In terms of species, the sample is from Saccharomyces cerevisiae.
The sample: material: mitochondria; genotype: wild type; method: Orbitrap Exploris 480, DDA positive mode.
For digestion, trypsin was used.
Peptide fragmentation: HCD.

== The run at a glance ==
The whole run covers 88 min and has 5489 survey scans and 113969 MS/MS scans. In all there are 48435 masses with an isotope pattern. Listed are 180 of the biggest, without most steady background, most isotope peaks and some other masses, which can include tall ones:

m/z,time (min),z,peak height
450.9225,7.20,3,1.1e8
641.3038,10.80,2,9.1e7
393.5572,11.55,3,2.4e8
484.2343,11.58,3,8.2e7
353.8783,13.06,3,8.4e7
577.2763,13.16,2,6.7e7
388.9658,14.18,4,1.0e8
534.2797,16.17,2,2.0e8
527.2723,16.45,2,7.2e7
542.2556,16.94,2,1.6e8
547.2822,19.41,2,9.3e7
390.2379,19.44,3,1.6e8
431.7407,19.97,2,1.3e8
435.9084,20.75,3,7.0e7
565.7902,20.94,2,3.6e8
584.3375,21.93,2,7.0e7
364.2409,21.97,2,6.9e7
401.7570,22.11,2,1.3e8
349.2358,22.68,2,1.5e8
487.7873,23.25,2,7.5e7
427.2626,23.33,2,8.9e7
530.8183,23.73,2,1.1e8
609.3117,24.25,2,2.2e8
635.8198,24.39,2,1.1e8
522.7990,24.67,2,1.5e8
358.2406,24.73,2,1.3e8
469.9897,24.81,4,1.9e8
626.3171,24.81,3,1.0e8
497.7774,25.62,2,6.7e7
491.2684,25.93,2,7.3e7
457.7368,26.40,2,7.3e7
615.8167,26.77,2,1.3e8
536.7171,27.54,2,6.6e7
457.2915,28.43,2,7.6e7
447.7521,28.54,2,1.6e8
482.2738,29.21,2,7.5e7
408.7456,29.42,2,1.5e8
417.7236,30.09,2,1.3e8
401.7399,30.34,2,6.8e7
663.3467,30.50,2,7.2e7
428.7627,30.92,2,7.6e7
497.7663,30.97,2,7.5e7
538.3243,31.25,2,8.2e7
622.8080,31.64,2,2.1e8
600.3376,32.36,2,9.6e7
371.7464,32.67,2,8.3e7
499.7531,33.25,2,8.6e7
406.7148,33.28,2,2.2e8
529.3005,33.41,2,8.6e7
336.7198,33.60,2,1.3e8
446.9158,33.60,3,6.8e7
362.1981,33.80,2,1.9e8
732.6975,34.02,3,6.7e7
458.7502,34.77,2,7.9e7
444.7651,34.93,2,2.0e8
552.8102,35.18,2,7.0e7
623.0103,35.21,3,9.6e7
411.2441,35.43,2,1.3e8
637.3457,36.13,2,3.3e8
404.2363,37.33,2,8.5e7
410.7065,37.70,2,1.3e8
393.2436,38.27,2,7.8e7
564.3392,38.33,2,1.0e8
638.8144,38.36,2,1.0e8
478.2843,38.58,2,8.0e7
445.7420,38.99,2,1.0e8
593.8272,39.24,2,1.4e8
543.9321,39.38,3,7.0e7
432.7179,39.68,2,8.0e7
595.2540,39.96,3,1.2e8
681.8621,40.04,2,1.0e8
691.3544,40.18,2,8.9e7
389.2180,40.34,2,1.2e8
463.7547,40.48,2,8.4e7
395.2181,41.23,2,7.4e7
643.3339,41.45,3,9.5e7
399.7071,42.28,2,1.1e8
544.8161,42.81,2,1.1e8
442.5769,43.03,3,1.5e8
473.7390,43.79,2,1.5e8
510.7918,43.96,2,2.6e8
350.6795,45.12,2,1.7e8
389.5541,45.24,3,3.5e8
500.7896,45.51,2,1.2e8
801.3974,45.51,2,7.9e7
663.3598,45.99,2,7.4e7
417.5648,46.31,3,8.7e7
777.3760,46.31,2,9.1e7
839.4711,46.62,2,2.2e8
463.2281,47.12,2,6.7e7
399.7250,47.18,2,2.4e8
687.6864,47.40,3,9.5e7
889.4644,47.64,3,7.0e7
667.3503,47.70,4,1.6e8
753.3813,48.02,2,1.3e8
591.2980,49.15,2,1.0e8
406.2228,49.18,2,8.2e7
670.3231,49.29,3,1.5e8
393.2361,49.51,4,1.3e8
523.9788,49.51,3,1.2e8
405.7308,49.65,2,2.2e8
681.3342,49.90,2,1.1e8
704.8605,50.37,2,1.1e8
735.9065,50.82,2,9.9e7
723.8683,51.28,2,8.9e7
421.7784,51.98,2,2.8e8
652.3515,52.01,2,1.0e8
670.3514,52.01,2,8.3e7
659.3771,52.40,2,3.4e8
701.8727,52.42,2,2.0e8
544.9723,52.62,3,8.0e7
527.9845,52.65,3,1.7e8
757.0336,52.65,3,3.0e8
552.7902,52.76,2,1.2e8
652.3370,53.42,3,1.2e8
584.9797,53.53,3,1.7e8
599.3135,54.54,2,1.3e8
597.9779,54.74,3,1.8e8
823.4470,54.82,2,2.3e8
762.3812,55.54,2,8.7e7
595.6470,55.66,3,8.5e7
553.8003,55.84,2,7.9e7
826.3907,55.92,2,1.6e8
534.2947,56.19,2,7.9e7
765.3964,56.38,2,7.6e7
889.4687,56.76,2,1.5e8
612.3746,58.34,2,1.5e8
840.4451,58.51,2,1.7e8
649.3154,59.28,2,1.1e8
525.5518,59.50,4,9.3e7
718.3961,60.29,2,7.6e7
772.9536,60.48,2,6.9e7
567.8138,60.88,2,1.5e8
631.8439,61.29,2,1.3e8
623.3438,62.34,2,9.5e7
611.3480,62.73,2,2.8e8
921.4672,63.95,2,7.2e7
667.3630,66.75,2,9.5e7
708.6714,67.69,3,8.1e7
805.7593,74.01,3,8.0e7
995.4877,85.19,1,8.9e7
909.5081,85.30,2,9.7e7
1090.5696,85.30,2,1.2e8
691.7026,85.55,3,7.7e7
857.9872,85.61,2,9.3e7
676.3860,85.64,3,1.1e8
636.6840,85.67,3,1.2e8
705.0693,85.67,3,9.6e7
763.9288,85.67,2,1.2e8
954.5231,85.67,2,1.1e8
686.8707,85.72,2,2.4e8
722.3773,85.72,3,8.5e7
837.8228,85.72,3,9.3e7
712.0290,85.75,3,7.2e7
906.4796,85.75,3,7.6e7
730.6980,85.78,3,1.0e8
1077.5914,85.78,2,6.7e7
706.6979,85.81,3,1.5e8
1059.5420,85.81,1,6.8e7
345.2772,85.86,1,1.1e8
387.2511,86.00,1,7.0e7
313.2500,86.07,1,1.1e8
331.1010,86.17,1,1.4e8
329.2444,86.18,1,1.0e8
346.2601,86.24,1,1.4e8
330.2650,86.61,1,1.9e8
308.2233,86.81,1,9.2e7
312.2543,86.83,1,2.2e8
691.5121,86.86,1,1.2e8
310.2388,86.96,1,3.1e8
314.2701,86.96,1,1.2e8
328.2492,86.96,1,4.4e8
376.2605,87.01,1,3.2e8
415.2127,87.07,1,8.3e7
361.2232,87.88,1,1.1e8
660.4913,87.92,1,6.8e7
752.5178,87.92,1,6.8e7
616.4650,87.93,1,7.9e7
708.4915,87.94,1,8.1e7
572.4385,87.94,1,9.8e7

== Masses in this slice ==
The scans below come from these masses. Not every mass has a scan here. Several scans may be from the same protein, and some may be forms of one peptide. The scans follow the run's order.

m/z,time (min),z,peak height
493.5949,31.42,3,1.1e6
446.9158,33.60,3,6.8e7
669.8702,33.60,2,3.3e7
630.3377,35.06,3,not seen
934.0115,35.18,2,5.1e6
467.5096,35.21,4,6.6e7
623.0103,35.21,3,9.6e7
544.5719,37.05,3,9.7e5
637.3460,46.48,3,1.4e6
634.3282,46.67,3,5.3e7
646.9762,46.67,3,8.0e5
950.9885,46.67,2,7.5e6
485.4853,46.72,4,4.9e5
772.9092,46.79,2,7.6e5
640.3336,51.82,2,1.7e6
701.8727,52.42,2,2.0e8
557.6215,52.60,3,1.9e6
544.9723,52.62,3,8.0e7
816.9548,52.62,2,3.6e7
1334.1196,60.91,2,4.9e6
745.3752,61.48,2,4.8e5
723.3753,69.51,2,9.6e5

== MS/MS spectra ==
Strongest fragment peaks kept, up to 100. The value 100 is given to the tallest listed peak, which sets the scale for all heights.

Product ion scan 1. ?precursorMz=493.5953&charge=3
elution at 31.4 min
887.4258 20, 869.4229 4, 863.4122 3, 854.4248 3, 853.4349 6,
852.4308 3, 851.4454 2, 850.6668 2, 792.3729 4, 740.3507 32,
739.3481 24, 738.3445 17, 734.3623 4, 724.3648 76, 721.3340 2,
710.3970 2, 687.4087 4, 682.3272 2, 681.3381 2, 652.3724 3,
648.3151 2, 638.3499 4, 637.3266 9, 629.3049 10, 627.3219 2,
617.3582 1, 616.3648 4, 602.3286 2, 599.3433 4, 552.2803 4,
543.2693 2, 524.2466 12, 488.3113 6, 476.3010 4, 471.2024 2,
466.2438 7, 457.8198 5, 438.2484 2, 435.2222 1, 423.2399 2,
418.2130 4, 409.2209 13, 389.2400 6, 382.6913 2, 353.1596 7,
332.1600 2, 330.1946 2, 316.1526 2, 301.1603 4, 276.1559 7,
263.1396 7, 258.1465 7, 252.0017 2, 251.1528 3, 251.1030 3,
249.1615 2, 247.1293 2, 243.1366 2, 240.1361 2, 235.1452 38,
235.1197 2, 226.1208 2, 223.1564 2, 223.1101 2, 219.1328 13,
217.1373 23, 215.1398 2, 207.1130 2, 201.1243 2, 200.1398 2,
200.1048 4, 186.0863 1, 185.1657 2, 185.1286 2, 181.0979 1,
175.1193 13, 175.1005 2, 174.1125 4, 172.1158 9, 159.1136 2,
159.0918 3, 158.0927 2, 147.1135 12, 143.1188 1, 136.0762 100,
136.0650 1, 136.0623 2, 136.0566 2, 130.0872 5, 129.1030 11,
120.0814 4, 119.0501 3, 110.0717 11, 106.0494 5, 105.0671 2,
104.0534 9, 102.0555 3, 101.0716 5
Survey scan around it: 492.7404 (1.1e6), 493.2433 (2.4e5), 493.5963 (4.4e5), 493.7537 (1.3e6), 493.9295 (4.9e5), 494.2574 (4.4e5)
Best hit: SQHLYYAQVIEK
Confidence: secure
Protein: Exoribonuclease II, mitochondrial (DSS1, P39112)
Fragment ions:
147.1135 y(1) +K
276.1559 y(2) +E
389.2400 y(3) +I
488.3113 y(4) +V
616.3648 y(5) +Q
687.4087 y(6) +A
353.1596 b(3) +SQH
466.2438 b(4) +L
629.3049 b(5) +Y
792.3729 b(6) +Y
863.4122 b(7) +A
129.1030 y(1)-H2O
130.0872 y(1)-NH3
258.1465 y(2)-H2O
599.3433 y(5)-NH3
438.2484 a(4)
101.0716 immonium Q
102.0555 immonium E
110.0717 immonium H
136.0762 immonium Y

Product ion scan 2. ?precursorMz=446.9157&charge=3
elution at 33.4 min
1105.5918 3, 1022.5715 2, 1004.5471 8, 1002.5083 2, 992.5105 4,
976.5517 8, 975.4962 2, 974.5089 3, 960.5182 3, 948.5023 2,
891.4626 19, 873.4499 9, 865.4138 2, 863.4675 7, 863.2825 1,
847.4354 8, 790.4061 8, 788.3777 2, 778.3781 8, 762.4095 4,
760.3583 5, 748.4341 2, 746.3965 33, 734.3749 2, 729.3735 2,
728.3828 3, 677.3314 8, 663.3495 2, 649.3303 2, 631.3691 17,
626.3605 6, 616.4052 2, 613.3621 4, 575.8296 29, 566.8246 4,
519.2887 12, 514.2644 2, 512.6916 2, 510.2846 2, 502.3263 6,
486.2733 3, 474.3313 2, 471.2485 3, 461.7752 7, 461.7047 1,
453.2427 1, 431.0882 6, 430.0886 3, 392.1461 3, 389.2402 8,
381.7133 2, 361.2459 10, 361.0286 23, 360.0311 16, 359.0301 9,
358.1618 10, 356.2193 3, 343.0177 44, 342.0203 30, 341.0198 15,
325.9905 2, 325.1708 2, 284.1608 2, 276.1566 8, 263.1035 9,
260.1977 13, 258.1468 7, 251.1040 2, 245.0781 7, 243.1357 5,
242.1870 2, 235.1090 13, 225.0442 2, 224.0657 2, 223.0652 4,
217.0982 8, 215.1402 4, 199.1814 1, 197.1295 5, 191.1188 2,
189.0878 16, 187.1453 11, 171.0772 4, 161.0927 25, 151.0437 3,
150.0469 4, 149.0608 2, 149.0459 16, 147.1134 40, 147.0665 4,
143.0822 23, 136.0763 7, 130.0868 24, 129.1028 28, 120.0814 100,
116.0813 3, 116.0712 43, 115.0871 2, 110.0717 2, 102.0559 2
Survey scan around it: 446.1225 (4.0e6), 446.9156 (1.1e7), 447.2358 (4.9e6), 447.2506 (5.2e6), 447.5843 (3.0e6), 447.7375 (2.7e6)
Best hit: STLDREYITLK
Confidence: secure
Protein: Cytochrome b-c1 complex subunit 2, mitochondrial (QCR2, P07257)
Fragment ions:
147.1134 y(1) +K
260.1977 y(2) +L
361.2459 y(3) +T
474.3313 y(4) +I
461.7752 y(7)++ +REY
519.2887 y(8)++ +D
575.8296 y(9)++ +L
626.3605 y(10)++ +T
189.0878 b(2) +ST
865.4138 b(7)
129.1028 y(1)-H2O
130.0868 y(1)-NH3
242.1870 y(2)-H2O
748.4341 y(6)-H2O
510.2846 y(8)-H2O++
566.8246 y(9)-H2O++
171.0772 b(2)-H2O
284.1608 b(3)-H2O
161.0927 a(2)
486.2733 internal TLDR
514.2644 internal LDRE
102.0559 immonium E
136.0763 immonium Y

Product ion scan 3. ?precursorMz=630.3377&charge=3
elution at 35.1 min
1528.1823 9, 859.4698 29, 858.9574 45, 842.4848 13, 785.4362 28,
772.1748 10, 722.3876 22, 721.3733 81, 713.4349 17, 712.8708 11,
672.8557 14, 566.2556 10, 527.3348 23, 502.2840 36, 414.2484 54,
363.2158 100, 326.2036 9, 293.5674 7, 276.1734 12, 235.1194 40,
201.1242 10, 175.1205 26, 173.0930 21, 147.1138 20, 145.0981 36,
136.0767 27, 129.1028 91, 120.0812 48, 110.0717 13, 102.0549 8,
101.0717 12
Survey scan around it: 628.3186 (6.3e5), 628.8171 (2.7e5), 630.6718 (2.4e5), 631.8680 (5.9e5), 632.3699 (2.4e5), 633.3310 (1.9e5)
Best hit: TAFKPHELTESVLPAAR with a sodium ion in place of a proton (+21.982 Da) (unlocalised)
Confidence: probable
Protein: Cytochrome b-c1 complex subunit 2, mitochondrial (QCR2, P07257)
Fragment ions:
175.1205 y(1) +R
414.2484 y(4) +PAA
527.3348 y(5) +L
713.4349 y(7) +SV
842.4848 y(8) +E
672.8557 y(12)++
721.3733 y(13)++ +P
785.4362 y(14)++ +K
858.9574 y(15)++ +F
173.0930 b(2) +TA
712.8708 y(13)-NH3++
145.0981 a(2)
235.1194 internal PH
276.1734 internal FK
363.2158 internal KPH
102.0549 immonium E
110.0717 immonium H
120.0812 immonium F

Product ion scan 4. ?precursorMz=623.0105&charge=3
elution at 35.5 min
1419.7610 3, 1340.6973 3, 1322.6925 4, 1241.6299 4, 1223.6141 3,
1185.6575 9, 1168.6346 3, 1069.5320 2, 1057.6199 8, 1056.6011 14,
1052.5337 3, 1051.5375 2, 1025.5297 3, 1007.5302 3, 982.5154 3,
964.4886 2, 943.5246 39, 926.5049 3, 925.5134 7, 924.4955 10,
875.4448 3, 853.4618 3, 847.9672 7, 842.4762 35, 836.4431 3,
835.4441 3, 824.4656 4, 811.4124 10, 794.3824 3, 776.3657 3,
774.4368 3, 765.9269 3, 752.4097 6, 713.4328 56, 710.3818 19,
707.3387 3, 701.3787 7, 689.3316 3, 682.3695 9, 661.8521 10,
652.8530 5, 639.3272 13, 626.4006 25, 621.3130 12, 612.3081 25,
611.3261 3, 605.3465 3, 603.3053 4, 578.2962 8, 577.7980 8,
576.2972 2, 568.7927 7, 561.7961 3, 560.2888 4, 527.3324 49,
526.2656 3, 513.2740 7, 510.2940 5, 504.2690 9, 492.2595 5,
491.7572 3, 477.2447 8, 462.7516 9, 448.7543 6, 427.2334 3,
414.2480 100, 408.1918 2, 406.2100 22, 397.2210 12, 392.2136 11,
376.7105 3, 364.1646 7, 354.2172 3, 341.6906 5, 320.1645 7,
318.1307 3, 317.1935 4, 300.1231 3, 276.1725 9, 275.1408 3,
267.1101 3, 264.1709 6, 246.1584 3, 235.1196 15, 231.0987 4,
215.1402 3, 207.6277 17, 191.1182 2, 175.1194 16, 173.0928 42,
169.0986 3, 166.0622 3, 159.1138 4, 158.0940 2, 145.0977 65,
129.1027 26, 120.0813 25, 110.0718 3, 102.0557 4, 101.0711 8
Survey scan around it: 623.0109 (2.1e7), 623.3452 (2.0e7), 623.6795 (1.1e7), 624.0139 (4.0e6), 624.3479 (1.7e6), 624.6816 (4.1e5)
Relative to scan 3, this peptide measures about 21.98 Da lighter. The peaks in common include that scan's b(2), y(1), y(4), y(5), y(7) and y(8). Moved by the same mass, divided by the ion's charge: that scan's y(12)++ to 661.8521, y(13)++ to 710.3818, y(14)++ to 774.4368, y(15)++ to 847.9672.
Best hit: TAFKPHELTESVLPAAR
Confidence: secure
Protein: Cytochrome b-c1 complex subunit 2, mitochondrial (QCR2, P07257)
Fragment ions:
175.1194 y(1) +R
246.1584 y(2) +A
317.1935 y(3) +A
414.2480 y(4) +P
207.6277 y(4)++
527.3324 y(5) +L
264.1709 y(5)++
626.4006 y(6) +V
713.4328 y(7) +S
842.4762 y(8) +E
943.5246 y(9) +T
1056.6011 y(10) +L
1185.6575 y(11) +E
661.8521 y(12)++ +H
1419.7610 y(13) +P
710.3818 y(13)++
774.4368 y(14)++ +K
847.9672 y(15)++ +F
173.0928 b(2) +TA
320.1645 b(3) +F
682.3695 b(6) +KPH
341.6906 b(6)++
811.4124 b(7) +E
406.2100 b(7)++
924.4955 b(8) +L
462.7516 b(8)++
513.2740 b(9)++ +T
577.7980 b(10)++ +E
1241.6299 b(11) +S
621.3130 b(11)++
1340.6973 b(12) +V
158.0940 y(1)-NH3
397.2210 y(4)-NH3
824.4656 y(8)-H2O
925.5134 y(9)-H2O
926.5049 y(9)-NH3
1168.6346 y(11)-NH3
652.8530 y(12)-H2O++
701.3787 y(13)-H2O++
765.9269 y(14)-NH3++
794.3824 b(7)-NH3
1007.5302 b(9)-H2O
504.2690 b(9)-H2O++
568.7927 b(10)-H2O++
1223.6141 b(11)-H2O
612.3081 b(11)-H2O++
145.0977 a(2)
169.0986 internal PA
215.1402 internal LT
231.0987 internal TE
235.1196 internal PH
267.1101 internal HE
276.1725 internal FK
318.1307 internal TES
364.1646 internal PHE
477.2447 internal PHEL
492.2595 internal KPHE
578.2962 internal PHELT
707.3387 internal PHELTE
102.0557 immonium E
110.0718 immonium H
120.0813 immonium F

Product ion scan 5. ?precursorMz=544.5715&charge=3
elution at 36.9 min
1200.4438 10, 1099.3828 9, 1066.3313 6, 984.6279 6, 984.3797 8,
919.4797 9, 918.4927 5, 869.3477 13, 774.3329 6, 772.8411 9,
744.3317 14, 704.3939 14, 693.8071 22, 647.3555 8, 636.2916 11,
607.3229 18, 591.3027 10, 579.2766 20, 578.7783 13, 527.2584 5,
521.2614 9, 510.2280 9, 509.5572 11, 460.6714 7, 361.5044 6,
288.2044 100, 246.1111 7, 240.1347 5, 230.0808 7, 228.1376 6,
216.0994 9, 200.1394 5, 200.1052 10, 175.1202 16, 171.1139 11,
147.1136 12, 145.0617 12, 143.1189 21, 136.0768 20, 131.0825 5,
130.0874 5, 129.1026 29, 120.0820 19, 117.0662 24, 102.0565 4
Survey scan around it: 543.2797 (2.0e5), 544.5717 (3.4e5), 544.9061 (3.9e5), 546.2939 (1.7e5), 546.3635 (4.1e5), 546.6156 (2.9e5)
Best hit: SGTDDDRYDFGDLR
Confidence: secure
Protein: Exoribonuclease II, mitochondrial (DSS1, P39112)
Fragment ions:
175.1202 y(1) +R
288.2044 y(2) +L
607.3229 y(5) +FGD
521.2614 y(8)++ +RYD
578.7783 y(9)++ +D
636.2916 y(10)++ +D
693.8071 y(11)++ +D
744.3317 y(12)++ +T
772.8411 y(13)++ +G
145.0617 b(2) +SG
246.1111 b(3) +T
117.0662 a(2)
120.0820 immonium F
136.0768 immonium Y

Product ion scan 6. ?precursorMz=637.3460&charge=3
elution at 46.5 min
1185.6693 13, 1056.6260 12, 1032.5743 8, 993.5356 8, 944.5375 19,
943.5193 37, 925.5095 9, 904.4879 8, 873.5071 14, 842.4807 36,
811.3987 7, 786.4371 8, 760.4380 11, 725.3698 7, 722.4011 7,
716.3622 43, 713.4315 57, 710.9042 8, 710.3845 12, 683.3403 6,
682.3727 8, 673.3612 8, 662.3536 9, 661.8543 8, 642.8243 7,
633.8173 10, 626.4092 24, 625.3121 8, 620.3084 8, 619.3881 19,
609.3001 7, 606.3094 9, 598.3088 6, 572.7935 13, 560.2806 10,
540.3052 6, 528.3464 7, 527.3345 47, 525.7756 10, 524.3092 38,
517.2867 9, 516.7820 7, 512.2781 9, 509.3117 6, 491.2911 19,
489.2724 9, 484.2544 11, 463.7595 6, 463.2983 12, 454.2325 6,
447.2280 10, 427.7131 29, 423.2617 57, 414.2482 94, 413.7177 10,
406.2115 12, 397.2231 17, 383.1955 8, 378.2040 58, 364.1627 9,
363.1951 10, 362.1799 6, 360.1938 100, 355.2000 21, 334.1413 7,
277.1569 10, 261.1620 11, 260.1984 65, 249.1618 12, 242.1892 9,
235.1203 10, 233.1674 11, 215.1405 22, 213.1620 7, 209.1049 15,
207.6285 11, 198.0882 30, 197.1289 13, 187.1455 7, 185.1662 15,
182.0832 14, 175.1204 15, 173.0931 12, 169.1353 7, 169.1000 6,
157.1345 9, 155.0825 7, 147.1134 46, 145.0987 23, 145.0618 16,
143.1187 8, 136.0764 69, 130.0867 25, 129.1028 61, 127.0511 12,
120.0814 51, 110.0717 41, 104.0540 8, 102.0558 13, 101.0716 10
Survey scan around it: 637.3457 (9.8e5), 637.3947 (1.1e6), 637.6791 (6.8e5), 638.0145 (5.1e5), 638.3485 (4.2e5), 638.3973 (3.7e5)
Relative to scan 4, this peptide measures about 43.01 Da heavier. The peaks in common include that scan's y(5), y(6), y(7), y(8), y(9), y(11), y(12)++ and y(13)++. Moved by the same mass, divided by the ion's charge: that scan's b(6) to 725.3698, b(6)++ to 363.1951, b(7)++ to 427.7131, b(8)++ to 484.2544, b(11)++ to 642.8243.
Best hit: [Carbamyl]-TAFKPHELTESVLPAAR
Confidence: favoured
Protein: Cytochrome b-c1 complex subunit 2, mitochondrial (QCR2, P07257), if the peptide is right
Fragment ions:
175.1204 y(1) +R
414.2482 y(4) +PAA
207.6285 y(4)++
527.3345 y(5) +L
626.4092 y(6) +V
713.4315 y(7) +S
842.4807 y(8) +E
943.5193 y(9) +T
1056.6260 y(10) +L
1185.6693 y(11) +E
661.8543 y(12)++ +H
710.3845 y(13)++ +P
145.0618 b(1) +[Carbamyl]-T
725.3698 b(6)
363.1951 b(6)++
427.7131 b(7)++ +E
484.2544 b(8)++ +L
642.8243 b(11)++ +TES
397.2231 y(4)-NH3
925.5095 y(9)-H2O
463.7595 y(9)-NH3++
198.0882 b(2)-H2O
525.7756 b(9)-H2O++
633.8173 b(11)-H2O++
683.3403 b(12)-H2O++
364.1627 internal PHE
102.0558 immonium E
110.0717 immonium H
120.0814 immonium F
662.3536 y(12)++ M+1

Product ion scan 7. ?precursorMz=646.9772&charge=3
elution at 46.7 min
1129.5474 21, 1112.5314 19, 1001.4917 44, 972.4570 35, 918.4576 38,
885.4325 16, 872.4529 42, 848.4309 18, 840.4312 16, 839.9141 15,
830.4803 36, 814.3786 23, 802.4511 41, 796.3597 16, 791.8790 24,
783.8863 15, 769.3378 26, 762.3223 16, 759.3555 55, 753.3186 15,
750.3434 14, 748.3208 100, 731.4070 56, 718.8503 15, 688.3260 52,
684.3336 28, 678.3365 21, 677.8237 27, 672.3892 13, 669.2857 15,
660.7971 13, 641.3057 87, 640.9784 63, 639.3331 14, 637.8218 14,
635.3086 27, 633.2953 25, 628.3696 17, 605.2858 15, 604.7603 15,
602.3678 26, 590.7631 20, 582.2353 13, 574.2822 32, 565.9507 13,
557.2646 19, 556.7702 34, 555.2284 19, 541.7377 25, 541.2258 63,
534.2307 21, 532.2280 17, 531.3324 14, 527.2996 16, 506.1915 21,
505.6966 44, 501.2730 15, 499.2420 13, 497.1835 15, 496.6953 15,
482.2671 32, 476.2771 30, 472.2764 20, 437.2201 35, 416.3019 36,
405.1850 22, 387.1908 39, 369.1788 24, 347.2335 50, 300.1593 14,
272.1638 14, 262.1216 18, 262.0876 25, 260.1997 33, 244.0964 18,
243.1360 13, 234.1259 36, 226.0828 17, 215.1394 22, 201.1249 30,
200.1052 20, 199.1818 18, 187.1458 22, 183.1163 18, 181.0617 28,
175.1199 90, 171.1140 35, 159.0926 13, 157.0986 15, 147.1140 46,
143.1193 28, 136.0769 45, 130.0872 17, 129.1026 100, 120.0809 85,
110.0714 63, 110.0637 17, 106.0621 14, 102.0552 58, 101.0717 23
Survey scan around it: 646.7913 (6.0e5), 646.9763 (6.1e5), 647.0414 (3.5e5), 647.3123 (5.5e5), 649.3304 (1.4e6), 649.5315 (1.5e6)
Best hit: ENLEVSGENVVEADLKR and a calcium ion in place of two protons (+37.947 Da), position not fixed by the fragments
Confidence: probable
Protein: Cytochrome b-c1 complex subunit 2, mitochondrial (QCR2, P07257)
Fragment ions:
175.1199 y(1) +R
416.3019 y(3) +LK
531.3324 y(4) +D
602.3678 y(5) +A
731.4070 y(6) +E
830.4803 y(7) +V
677.8237 y(12)++
791.8790 y(14)++ +EV
848.4309 y(15)++ +L
565.9507 y(15)+++
244.0964 b(2) +EN
718.8503 y(13)-NH3++
839.9141 y(15)-NH3++
226.0828 b(2)-H2O
102.0552 a(1)
640.9784 precursor-H2O+++
641.3057 precursor-NH3+++
300.1593 internal VEA

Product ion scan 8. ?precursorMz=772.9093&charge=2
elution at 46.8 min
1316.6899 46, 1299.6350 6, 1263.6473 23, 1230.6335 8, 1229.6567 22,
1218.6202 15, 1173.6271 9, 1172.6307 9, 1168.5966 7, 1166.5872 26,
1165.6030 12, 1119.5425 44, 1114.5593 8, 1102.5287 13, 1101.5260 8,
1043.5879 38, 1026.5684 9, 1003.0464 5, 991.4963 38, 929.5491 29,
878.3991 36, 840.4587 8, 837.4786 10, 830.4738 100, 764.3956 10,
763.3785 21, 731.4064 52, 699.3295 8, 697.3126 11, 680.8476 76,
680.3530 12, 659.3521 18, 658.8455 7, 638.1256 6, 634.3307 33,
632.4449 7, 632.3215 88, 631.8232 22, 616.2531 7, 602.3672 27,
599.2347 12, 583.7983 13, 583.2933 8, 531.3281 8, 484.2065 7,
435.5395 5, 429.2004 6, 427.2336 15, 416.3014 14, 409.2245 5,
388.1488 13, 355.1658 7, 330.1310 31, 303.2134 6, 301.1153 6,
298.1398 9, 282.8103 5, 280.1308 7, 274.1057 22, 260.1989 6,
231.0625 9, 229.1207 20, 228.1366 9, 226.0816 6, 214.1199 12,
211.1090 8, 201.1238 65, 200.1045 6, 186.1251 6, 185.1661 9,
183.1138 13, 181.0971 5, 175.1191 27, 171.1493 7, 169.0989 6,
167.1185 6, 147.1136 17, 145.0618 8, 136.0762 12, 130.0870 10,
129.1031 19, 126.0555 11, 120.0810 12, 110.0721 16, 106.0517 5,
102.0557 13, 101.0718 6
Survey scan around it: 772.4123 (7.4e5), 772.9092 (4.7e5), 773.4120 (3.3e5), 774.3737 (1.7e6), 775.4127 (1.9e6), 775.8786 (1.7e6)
Relative to scan 7, the neutral mass is about 394.11 Da lighter. The peaks in common include that scan's y(1), y(3), y(4), y(5), y(6) and y(7).
Best hit: EVSGENVVEADLKR
Confidence: probable
Protein: Cytochrome b-c1 complex subunit 2, mitochondrial (QCR2, P07257)
Fragment ions:
175.1191 y(1) +R
303.2134 y(2) +K
416.3014 y(3) +L
531.3281 y(4) +D
602.3672 y(5) +A
731.4064 y(6) +E
830.4738 y(7) +V
929.5491 y(8) +V
1043.5879 y(9) +N
1172.6307 y(10) +E
1229.6567 y(11) +G
1316.6899 y(12) +S
658.8455 y(12)++
229.1207 b(2) +EV
616.2531 b(6)
1026.5684 y(9)-NH3
1299.6350 y(12)-NH3
211.1090 b(2)-H2O
298.1398 b(3)-H2O
355.1658 b(4)-H2O
484.2065 b(5)-H2O
599.2347 b(6)-NH3
697.3126 b(7)-H2O
102.0557 a(1)
201.1238 a(2)
764.3956 precursor-NH3++
274.1057 internal SGE
301.1153 internal GEN
388.1488 internal SGEN
429.2004 internal EADL
1173.6271 y(10) M+1

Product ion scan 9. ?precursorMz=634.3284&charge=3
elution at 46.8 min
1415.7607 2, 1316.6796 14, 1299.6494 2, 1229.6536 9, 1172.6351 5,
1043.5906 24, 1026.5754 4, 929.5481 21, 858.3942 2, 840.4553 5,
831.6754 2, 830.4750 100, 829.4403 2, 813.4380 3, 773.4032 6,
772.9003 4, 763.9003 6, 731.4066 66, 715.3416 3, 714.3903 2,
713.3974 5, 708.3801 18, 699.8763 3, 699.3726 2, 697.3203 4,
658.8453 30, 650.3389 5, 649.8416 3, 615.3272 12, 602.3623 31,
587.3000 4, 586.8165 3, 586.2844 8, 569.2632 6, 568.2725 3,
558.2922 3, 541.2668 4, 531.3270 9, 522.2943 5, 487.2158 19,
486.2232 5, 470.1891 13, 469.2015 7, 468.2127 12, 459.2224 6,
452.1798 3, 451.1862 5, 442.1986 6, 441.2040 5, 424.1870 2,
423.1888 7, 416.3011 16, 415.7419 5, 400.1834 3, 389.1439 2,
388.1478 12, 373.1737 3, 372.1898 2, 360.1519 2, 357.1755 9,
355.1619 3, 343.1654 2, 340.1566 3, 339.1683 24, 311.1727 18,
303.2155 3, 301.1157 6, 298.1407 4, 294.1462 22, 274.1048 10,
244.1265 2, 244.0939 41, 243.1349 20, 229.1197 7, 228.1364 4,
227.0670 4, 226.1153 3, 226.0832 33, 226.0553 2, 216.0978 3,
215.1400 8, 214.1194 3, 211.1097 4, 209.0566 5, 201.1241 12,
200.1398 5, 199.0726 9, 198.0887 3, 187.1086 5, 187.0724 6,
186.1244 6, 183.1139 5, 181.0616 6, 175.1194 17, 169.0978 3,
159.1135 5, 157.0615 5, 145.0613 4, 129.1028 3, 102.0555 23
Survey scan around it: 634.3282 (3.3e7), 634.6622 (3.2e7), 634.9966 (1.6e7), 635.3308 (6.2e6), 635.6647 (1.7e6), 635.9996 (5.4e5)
Relative to scan 7, this peptide measures about 37.95 Da lighter. Recurring here: that scan's b(2), y(1), y(3), y(4), y(5), y(6) and y(7). Shifted by that mass, divided by the ion's charge: scan 7's y(12)++ to 658.8453, y(14)++ to 772.9003, y(15)++ to 829.4403.
Best hit: ENLEVSGENVVEADLKR
Confidence: secure
Protein: Cytochrome b-c1 complex subunit 2, mitochondrial (QCR2, P07257)
Fragment ions:
175.1194 y(1) +R
303.2155 y(2) +K
416.3011 y(3) +L
531.3270 y(4) +D
602.3623 y(5) +A
731.4066 y(6) +E
830.4750 y(7) +V
415.7419 y(7)++
929.5481 y(8) +V
1043.5906 y(9) +N
522.2943 y(9)++
1172.6351 y(10) +E
586.8165 y(10)++
1229.6536 y(11) +G
615.3272 y(11)++
1316.6796 y(12) +S
658.8453 y(12)++
1415.7607 y(13) +V
708.3801 y(13)++
772.9003 y(14)++ +E
829.4403 y(15)++ +L
244.0939 b(2) +EN
357.1755 b(3) +L
486.2232 b(4) +E
858.3942 b(8)
200.1398 y(3)-NH3++
713.3974 y(6)-H2O
714.3903 y(6)-NH3
813.4380 y(7)-NH3
1026.5754 y(9)-NH3
1299.6494 y(12)-NH3
649.8416 y(12)-H2O++
650.3389 y(12)-NH3++
699.3726 y(13)-H2O++
699.8763 y(13)-NH3++
763.9003 y(14)-H2O++
226.0832 b(2)-H2O
227.0670 b(2)-NH3
339.1683 b(3)-H2O
340.1566 b(3)-NH3
468.2127 b(4)-H2O
469.2015 b(4)-NH3
568.2725 b(5)-NH3
102.0555 a(1)
216.0978 a(2)
145.0613 internal SG
159.1135 internal VS-CO
169.0978 internal VS-H2O
186.1244 internal NV-CO
187.0724 internal GE
187.1086 internal VS
201.1241 internal EV-CO
211.1097 internal EV-H2O
214.1194 internal NV
215.1400 internal LE-CO
228.1364 internal NL
229.1197 internal EV
243.1349 internal LE
274.1048 internal SGE
301.1157 internal GEN
373.1737 internal EVSG
388.1478 internal SGEN
400.1834 internal GENV
773.4032 y(14)++ M+1

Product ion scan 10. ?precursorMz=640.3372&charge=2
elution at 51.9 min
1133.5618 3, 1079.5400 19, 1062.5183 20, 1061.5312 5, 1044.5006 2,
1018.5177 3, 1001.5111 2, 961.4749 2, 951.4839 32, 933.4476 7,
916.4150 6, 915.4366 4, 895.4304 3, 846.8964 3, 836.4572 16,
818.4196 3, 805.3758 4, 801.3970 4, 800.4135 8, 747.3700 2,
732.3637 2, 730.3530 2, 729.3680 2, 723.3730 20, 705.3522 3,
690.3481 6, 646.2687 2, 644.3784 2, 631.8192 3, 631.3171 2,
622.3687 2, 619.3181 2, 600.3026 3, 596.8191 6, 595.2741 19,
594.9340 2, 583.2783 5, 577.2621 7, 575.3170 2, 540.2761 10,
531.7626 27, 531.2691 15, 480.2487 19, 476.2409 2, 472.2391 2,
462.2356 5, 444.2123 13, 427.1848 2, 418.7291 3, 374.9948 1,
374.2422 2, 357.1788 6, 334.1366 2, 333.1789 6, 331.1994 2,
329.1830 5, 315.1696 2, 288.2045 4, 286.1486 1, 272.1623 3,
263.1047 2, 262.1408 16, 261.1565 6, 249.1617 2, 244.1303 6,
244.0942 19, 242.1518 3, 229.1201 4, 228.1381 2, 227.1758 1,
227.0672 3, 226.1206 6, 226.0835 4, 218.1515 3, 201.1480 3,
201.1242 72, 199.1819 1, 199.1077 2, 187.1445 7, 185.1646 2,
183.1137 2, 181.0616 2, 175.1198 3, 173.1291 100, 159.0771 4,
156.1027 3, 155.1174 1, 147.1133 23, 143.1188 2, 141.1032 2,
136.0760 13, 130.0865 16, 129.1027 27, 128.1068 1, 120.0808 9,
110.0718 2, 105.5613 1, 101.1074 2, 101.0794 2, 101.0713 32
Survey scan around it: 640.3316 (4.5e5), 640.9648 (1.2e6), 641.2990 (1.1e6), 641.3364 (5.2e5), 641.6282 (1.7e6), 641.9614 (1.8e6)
Best hit: SLQDIKDFADK
Confidence: probable
Protein: Cytochrome b-c1 complex subunit 2, mitochondrial (QCR2, P07257)
Fragment ions:
147.1133 y(1) +K
262.1408 y(2) +D
333.1789 y(3) +A
480.2487 y(4) +F
595.2741 y(5) +D
723.3730 y(6) +K
836.4572 y(7) +I
418.7291 y(7)++
951.4839 y(8) +D
476.2409 y(8)++
1079.5400 y(9) +Q
540.2761 y(9)++
596.8191 y(10)++ +L
201.1242 b(2) +SL
329.1830 b(3) +Q
444.2123 b(4) +D
800.4135 b(7) +IKD
1018.5177 b(9) +FA
1133.5618 b(10) +D
129.1027 y(1)-H2O
130.0865 y(1)-NH3
244.1303 y(2)-H2O
315.1696 y(3)-H2O
462.2356 y(4)-H2O
577.2621 y(5)-H2O
705.3522 y(6)-H2O
1061.5312 y(9)-H2O
1062.5183 y(9)-NH3
531.2691 y(9)-H2O++
531.7626 y(9)-NH3++
183.1137 b(2)-H2O
427.1848 b(4)-NH3
1001.5111 b(9)-NH3
173.1291 a(2)
631.3171 precursor-H2O++
631.8192 precursor-NH3++
229.1201 internal DI
242.1518 internal LQ
244.0942 internal QD
263.1047 internal DF
357.1788 internal LQD
472.2391 internal DIKD
101.0713 immonium Q
101.1074 immonium K
120.0808 immonium F

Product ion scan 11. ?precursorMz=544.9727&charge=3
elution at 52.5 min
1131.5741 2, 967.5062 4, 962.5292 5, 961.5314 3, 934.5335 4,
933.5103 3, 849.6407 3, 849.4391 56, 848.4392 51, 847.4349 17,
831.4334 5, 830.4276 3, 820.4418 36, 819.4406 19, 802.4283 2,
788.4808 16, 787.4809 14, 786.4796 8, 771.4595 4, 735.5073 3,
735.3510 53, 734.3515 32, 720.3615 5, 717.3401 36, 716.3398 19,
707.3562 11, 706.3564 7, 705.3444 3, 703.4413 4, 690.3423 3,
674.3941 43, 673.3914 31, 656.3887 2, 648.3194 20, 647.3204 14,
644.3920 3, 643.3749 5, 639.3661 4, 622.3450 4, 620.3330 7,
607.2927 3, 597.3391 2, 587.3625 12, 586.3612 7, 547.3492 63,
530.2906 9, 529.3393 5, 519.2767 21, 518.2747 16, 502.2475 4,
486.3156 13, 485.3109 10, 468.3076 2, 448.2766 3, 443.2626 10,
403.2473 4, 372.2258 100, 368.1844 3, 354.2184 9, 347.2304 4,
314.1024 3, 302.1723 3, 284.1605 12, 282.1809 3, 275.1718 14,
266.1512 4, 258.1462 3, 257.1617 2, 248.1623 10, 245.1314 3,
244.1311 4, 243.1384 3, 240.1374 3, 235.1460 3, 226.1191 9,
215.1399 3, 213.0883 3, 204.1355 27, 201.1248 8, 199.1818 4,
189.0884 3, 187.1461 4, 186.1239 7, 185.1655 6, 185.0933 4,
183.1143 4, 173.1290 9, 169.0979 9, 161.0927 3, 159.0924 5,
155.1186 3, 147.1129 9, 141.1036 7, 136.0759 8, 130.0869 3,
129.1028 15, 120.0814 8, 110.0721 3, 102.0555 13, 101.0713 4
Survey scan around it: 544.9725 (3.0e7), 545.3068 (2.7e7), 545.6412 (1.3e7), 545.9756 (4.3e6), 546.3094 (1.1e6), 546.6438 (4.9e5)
Best hit: RFVDESLLSTLPAGK
Confidence: secure
Protein: Cytochrome b-c1 complex subunit 2, mitochondrial (QCR2, P07257)
Fragment ions:
147.1129 y(1) +K
204.1355 y(2) +G
275.1718 y(3) +A
372.2258 y(4) +P
485.3109 y(5) +L
586.3612 y(6) +T
673.3914 y(7) +S
786.4796 y(8) +L
403.2473 b(3) +RFV
518.2747 b(4) +D
647.3204 b(5) +E
734.3515 b(6) +S
847.4349 b(7) +L
129.1028 y(1)-H2O
130.0869 y(1)-NH3
186.1239 y(2)-H2O
257.1617 y(3)-H2O
258.1462 y(3)-NH3
354.2184 y(4)-H2O
716.3398 b(6)-H2O
1131.5741 b(10)-NH3
622.3450 b(11)-H2O++
706.3564 a(6)
819.4406 a(7)
226.1191 internal PAG
282.1809 internal LPA
284.1605 internal LST-H2O
302.1723 internal LST
102.0555 immonium E
120.0814 immonium F

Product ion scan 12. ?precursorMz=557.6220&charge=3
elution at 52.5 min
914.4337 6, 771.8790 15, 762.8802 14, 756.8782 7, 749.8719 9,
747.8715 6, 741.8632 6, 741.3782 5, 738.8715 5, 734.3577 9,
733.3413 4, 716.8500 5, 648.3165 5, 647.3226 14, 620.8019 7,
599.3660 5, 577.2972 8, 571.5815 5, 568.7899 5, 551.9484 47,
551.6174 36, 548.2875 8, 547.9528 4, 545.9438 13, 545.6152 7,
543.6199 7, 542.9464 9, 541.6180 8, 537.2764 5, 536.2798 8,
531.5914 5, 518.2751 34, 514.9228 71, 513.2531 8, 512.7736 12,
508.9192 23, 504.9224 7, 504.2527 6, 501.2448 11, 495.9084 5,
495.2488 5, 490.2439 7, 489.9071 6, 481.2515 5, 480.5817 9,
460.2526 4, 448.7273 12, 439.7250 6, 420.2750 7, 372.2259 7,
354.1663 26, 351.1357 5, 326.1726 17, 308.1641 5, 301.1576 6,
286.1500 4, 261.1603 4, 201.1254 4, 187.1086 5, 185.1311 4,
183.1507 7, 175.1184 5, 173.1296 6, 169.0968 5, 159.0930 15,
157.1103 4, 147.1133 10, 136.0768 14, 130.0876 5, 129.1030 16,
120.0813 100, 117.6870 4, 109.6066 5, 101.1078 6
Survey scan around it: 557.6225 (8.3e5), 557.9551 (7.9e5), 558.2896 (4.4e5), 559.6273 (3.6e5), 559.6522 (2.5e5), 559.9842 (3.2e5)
Best hit: unknown

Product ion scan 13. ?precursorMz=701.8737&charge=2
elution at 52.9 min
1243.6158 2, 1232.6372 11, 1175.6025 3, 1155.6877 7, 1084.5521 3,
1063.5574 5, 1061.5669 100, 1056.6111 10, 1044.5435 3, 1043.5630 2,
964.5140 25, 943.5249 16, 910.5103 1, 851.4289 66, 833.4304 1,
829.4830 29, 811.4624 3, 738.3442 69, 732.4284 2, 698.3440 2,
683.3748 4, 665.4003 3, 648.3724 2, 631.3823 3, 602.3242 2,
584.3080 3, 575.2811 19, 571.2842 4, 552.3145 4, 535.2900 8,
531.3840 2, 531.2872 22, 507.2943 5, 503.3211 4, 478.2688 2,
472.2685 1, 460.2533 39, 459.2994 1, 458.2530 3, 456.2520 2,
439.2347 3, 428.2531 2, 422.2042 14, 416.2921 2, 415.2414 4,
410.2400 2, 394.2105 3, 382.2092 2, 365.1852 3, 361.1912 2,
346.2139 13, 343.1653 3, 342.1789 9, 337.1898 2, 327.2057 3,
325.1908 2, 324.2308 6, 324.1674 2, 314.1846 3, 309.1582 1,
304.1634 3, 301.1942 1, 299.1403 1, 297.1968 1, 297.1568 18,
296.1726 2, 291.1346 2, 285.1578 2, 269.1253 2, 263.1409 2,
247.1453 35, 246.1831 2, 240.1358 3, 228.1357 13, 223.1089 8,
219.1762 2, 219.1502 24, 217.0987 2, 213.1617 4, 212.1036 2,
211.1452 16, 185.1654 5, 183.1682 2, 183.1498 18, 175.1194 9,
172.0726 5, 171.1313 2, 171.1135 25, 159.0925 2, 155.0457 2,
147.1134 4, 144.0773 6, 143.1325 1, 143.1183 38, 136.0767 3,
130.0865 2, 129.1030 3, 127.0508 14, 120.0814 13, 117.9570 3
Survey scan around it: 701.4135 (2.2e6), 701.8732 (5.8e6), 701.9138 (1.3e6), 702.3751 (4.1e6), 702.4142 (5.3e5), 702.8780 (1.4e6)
Best hit: GLGNPLLYDGVER
Confidence: secure
Protein: Cytochrome b-c1 complex subunit 2, mitochondrial (QCR2, P07257)
Fragment ions:
175.1194 y(1) +R
304.1634 y(2) +E
460.2533 y(4) +GV
575.2811 y(5) +D
738.3442 y(6) +Y
851.4289 y(7) +L
964.5140 y(8) +L
1061.5669 y(9) +P
531.2872 y(9)++
1175.6025 y(10) +N
1232.6372 y(11) +G
171.1135 b(2) +GL
228.1357 b(3) +G
342.1789 b(4) +N
439.2347 b(5) +P
552.3145 b(6) +L
665.4003 b(7) +L
1043.5630 y(9)-H2O
1044.5435 y(9)-NH3
324.1674 b(4)-H2O
422.2042 b(5)-NH3
535.2900 b(6)-NH3
648.3724 b(7)-NH3
143.1183 a(2)
314.1846 a(4)
144.0773 internal GN-CO
172.0726 internal GN
183.1498 internal PL-CO
211.1452 internal PL
212.1036 internal NP
269.1253 internal GNP
285.1578 internal LGN
324.2308 internal PLL
325.1908 internal NPL
382.2092 internal LGNP
602.3242 internal PLLYD
136.0767 immonium Y
Further peaks fit a co-eluting peptide: FVVLNPTQSGLVK, 2+, precursor 701.41. Ions: y(1) 147.1134, y(2) 246.1831, b(2) 247.1453, b(3) 346.2139, b(4) 459.2994, y(5) 503.3211, y(6) 631.3823, y(7) 732.4284, y(8) 829.4830, y(9) 943.5249, y(10) 1056.6111

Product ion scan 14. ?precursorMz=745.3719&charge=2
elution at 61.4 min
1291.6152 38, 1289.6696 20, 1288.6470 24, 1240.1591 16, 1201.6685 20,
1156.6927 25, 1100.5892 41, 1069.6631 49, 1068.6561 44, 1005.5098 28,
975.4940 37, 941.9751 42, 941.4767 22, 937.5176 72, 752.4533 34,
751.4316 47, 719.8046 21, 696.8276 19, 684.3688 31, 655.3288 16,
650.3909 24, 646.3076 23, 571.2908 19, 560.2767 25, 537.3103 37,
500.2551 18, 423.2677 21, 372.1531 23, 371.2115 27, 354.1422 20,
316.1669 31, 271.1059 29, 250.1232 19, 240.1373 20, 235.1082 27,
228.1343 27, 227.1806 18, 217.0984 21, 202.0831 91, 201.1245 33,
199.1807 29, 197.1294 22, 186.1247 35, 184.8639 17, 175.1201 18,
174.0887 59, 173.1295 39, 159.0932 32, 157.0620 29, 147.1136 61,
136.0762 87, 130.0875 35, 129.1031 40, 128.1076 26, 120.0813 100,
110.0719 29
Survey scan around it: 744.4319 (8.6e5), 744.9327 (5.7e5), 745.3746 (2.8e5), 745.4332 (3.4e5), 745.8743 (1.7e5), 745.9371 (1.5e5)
Best hit: NSSTYWTLNYLK
Confidence: secure
Protein: Exoribonuclease II, mitochondrial (DSS1, P39112)
Fragment ions:
147.1136 y(1) +K
423.2677 y(3) +YL
537.3103 y(4) +N
650.3909 y(5) +L
751.4316 y(6) +T
937.5176 y(7) +W
1100.5892 y(8) +Y
1288.6470 y(10) +ST
202.0831 b(2) +NS
129.1031 y(1)-H2O
130.0875 y(1)-NH3
271.1059 b(3)-H2O
372.1531 b(4)-H2O
174.0887 a(2)
136.0762 immonium Y
159.0932 immonium W

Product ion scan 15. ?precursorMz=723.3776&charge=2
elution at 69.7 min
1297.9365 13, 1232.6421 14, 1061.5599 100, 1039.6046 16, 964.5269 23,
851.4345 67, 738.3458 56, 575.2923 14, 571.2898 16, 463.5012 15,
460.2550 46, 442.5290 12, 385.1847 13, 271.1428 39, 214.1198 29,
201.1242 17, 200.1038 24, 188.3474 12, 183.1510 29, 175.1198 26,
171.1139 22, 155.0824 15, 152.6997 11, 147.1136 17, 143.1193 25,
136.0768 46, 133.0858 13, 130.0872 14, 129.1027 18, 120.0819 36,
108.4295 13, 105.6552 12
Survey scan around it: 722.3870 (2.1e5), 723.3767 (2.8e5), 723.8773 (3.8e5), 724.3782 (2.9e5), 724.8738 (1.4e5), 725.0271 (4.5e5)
Compared with scan 13, the neutral mass is about 43.01 Da heavier. Shared peaks include that scan's y(1), y(4), y(5), y(6), y(7), y(8), y(9) and y(11). Moved by the same mass: scan 13's b(2) to 214.1198, b(3) to 271.1428, b(4) to 385.1847.
Best hit: [Carbamyl]-GLGNPLLYDGVER
Confidence: probable
Protein: Cytochrome b-c1 complex subunit 2, mitochondrial (QCR2, P07257)
Fragment ions:
175.1198 y(1) +R
460.2550 y(4) +GVE
575.2923 y(5) +D
738.3458 y(6) +Y
851.4345 y(7) +L
964.5269 y(8) +L
1061.5599 y(9) +P
1232.6421 y(11) +GN
214.1198 b(2) +[Carbamyl]-GL
271.1428 b(3) +G
385.1847 b(4) +N
143.1193 internal LG-CO
171.1139 internal LG
136.0768 immonium Y

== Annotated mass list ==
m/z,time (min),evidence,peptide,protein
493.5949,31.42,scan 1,SQHLYYAQVIEK,DSS1
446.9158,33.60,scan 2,STLDREYITLK,QCR2
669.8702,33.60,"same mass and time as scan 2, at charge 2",STLDREYITLK,QCR2
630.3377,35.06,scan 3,"TAFKPHELTESVLPAAR, carrying a sodium ion in place of a proton (+21.982 Da) at an undetermined site",QCR2
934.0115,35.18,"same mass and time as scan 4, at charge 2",TAFKPHELTESVLPAAR,QCR2
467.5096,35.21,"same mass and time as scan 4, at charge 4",TAFKPHELTESVLPAAR,QCR2
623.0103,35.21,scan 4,TAFKPHELTESVLPAAR,QCR2
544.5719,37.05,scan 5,SGTDDDRYDFGDLR,DSS1
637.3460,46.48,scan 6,[Carbamyl]-TAFKPHELTESVLPAAR (uncertain),"QCR2, if the peptide is right"
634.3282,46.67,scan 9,ENLEVSGENVVEADLKR,QCR2
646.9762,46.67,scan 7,ENLEVSGENVVEADLKR with a calcium ion in place of two protons (+37.947 Da) (unlocalised),QCR2
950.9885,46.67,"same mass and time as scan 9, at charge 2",ENLEVSGENVVEADLKR,QCR2
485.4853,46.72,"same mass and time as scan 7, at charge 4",ENLEVSGENVVEADLKR + a calcium ion in place of two protons (+37.947 Da) (site open),QCR2
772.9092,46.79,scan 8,EVSGENVVEADLKR,QCR2
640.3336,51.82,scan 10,SLQDIKDFADK,QCR2
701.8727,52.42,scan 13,GLGNPLLYDGVER,QCR2
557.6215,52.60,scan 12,unknown,-
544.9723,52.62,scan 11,RFVDESLLSTLPAGK,QCR2
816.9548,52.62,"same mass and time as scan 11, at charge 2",RFVDESLLSTLPAGK,QCR2
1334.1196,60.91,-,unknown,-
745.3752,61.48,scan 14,NSSTYWTLNYLK,DSS1
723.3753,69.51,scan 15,[Carbamyl]-GLGNPLLYDGVER,QCR2

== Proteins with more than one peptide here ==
- Scans 1, 5 and 14: 3 peptides of Exoribonuclease II, mitochondrial (DSS1, P39112). These scans cover residues 381-392, 516-529 and 884-895 of its 969 residues.
- Scans 2, 3, 4, 7, 8, 9, 10, 11, 13 and 15: 7 peptides of Cytochrome b-c1 complex subunit 2, mitochondrial (QCR2, P07257). These scans cover residues 80-90, 112-128, 154-166, 168-178 and 183-213 of its 368 residues. Scan 6 may belong here too.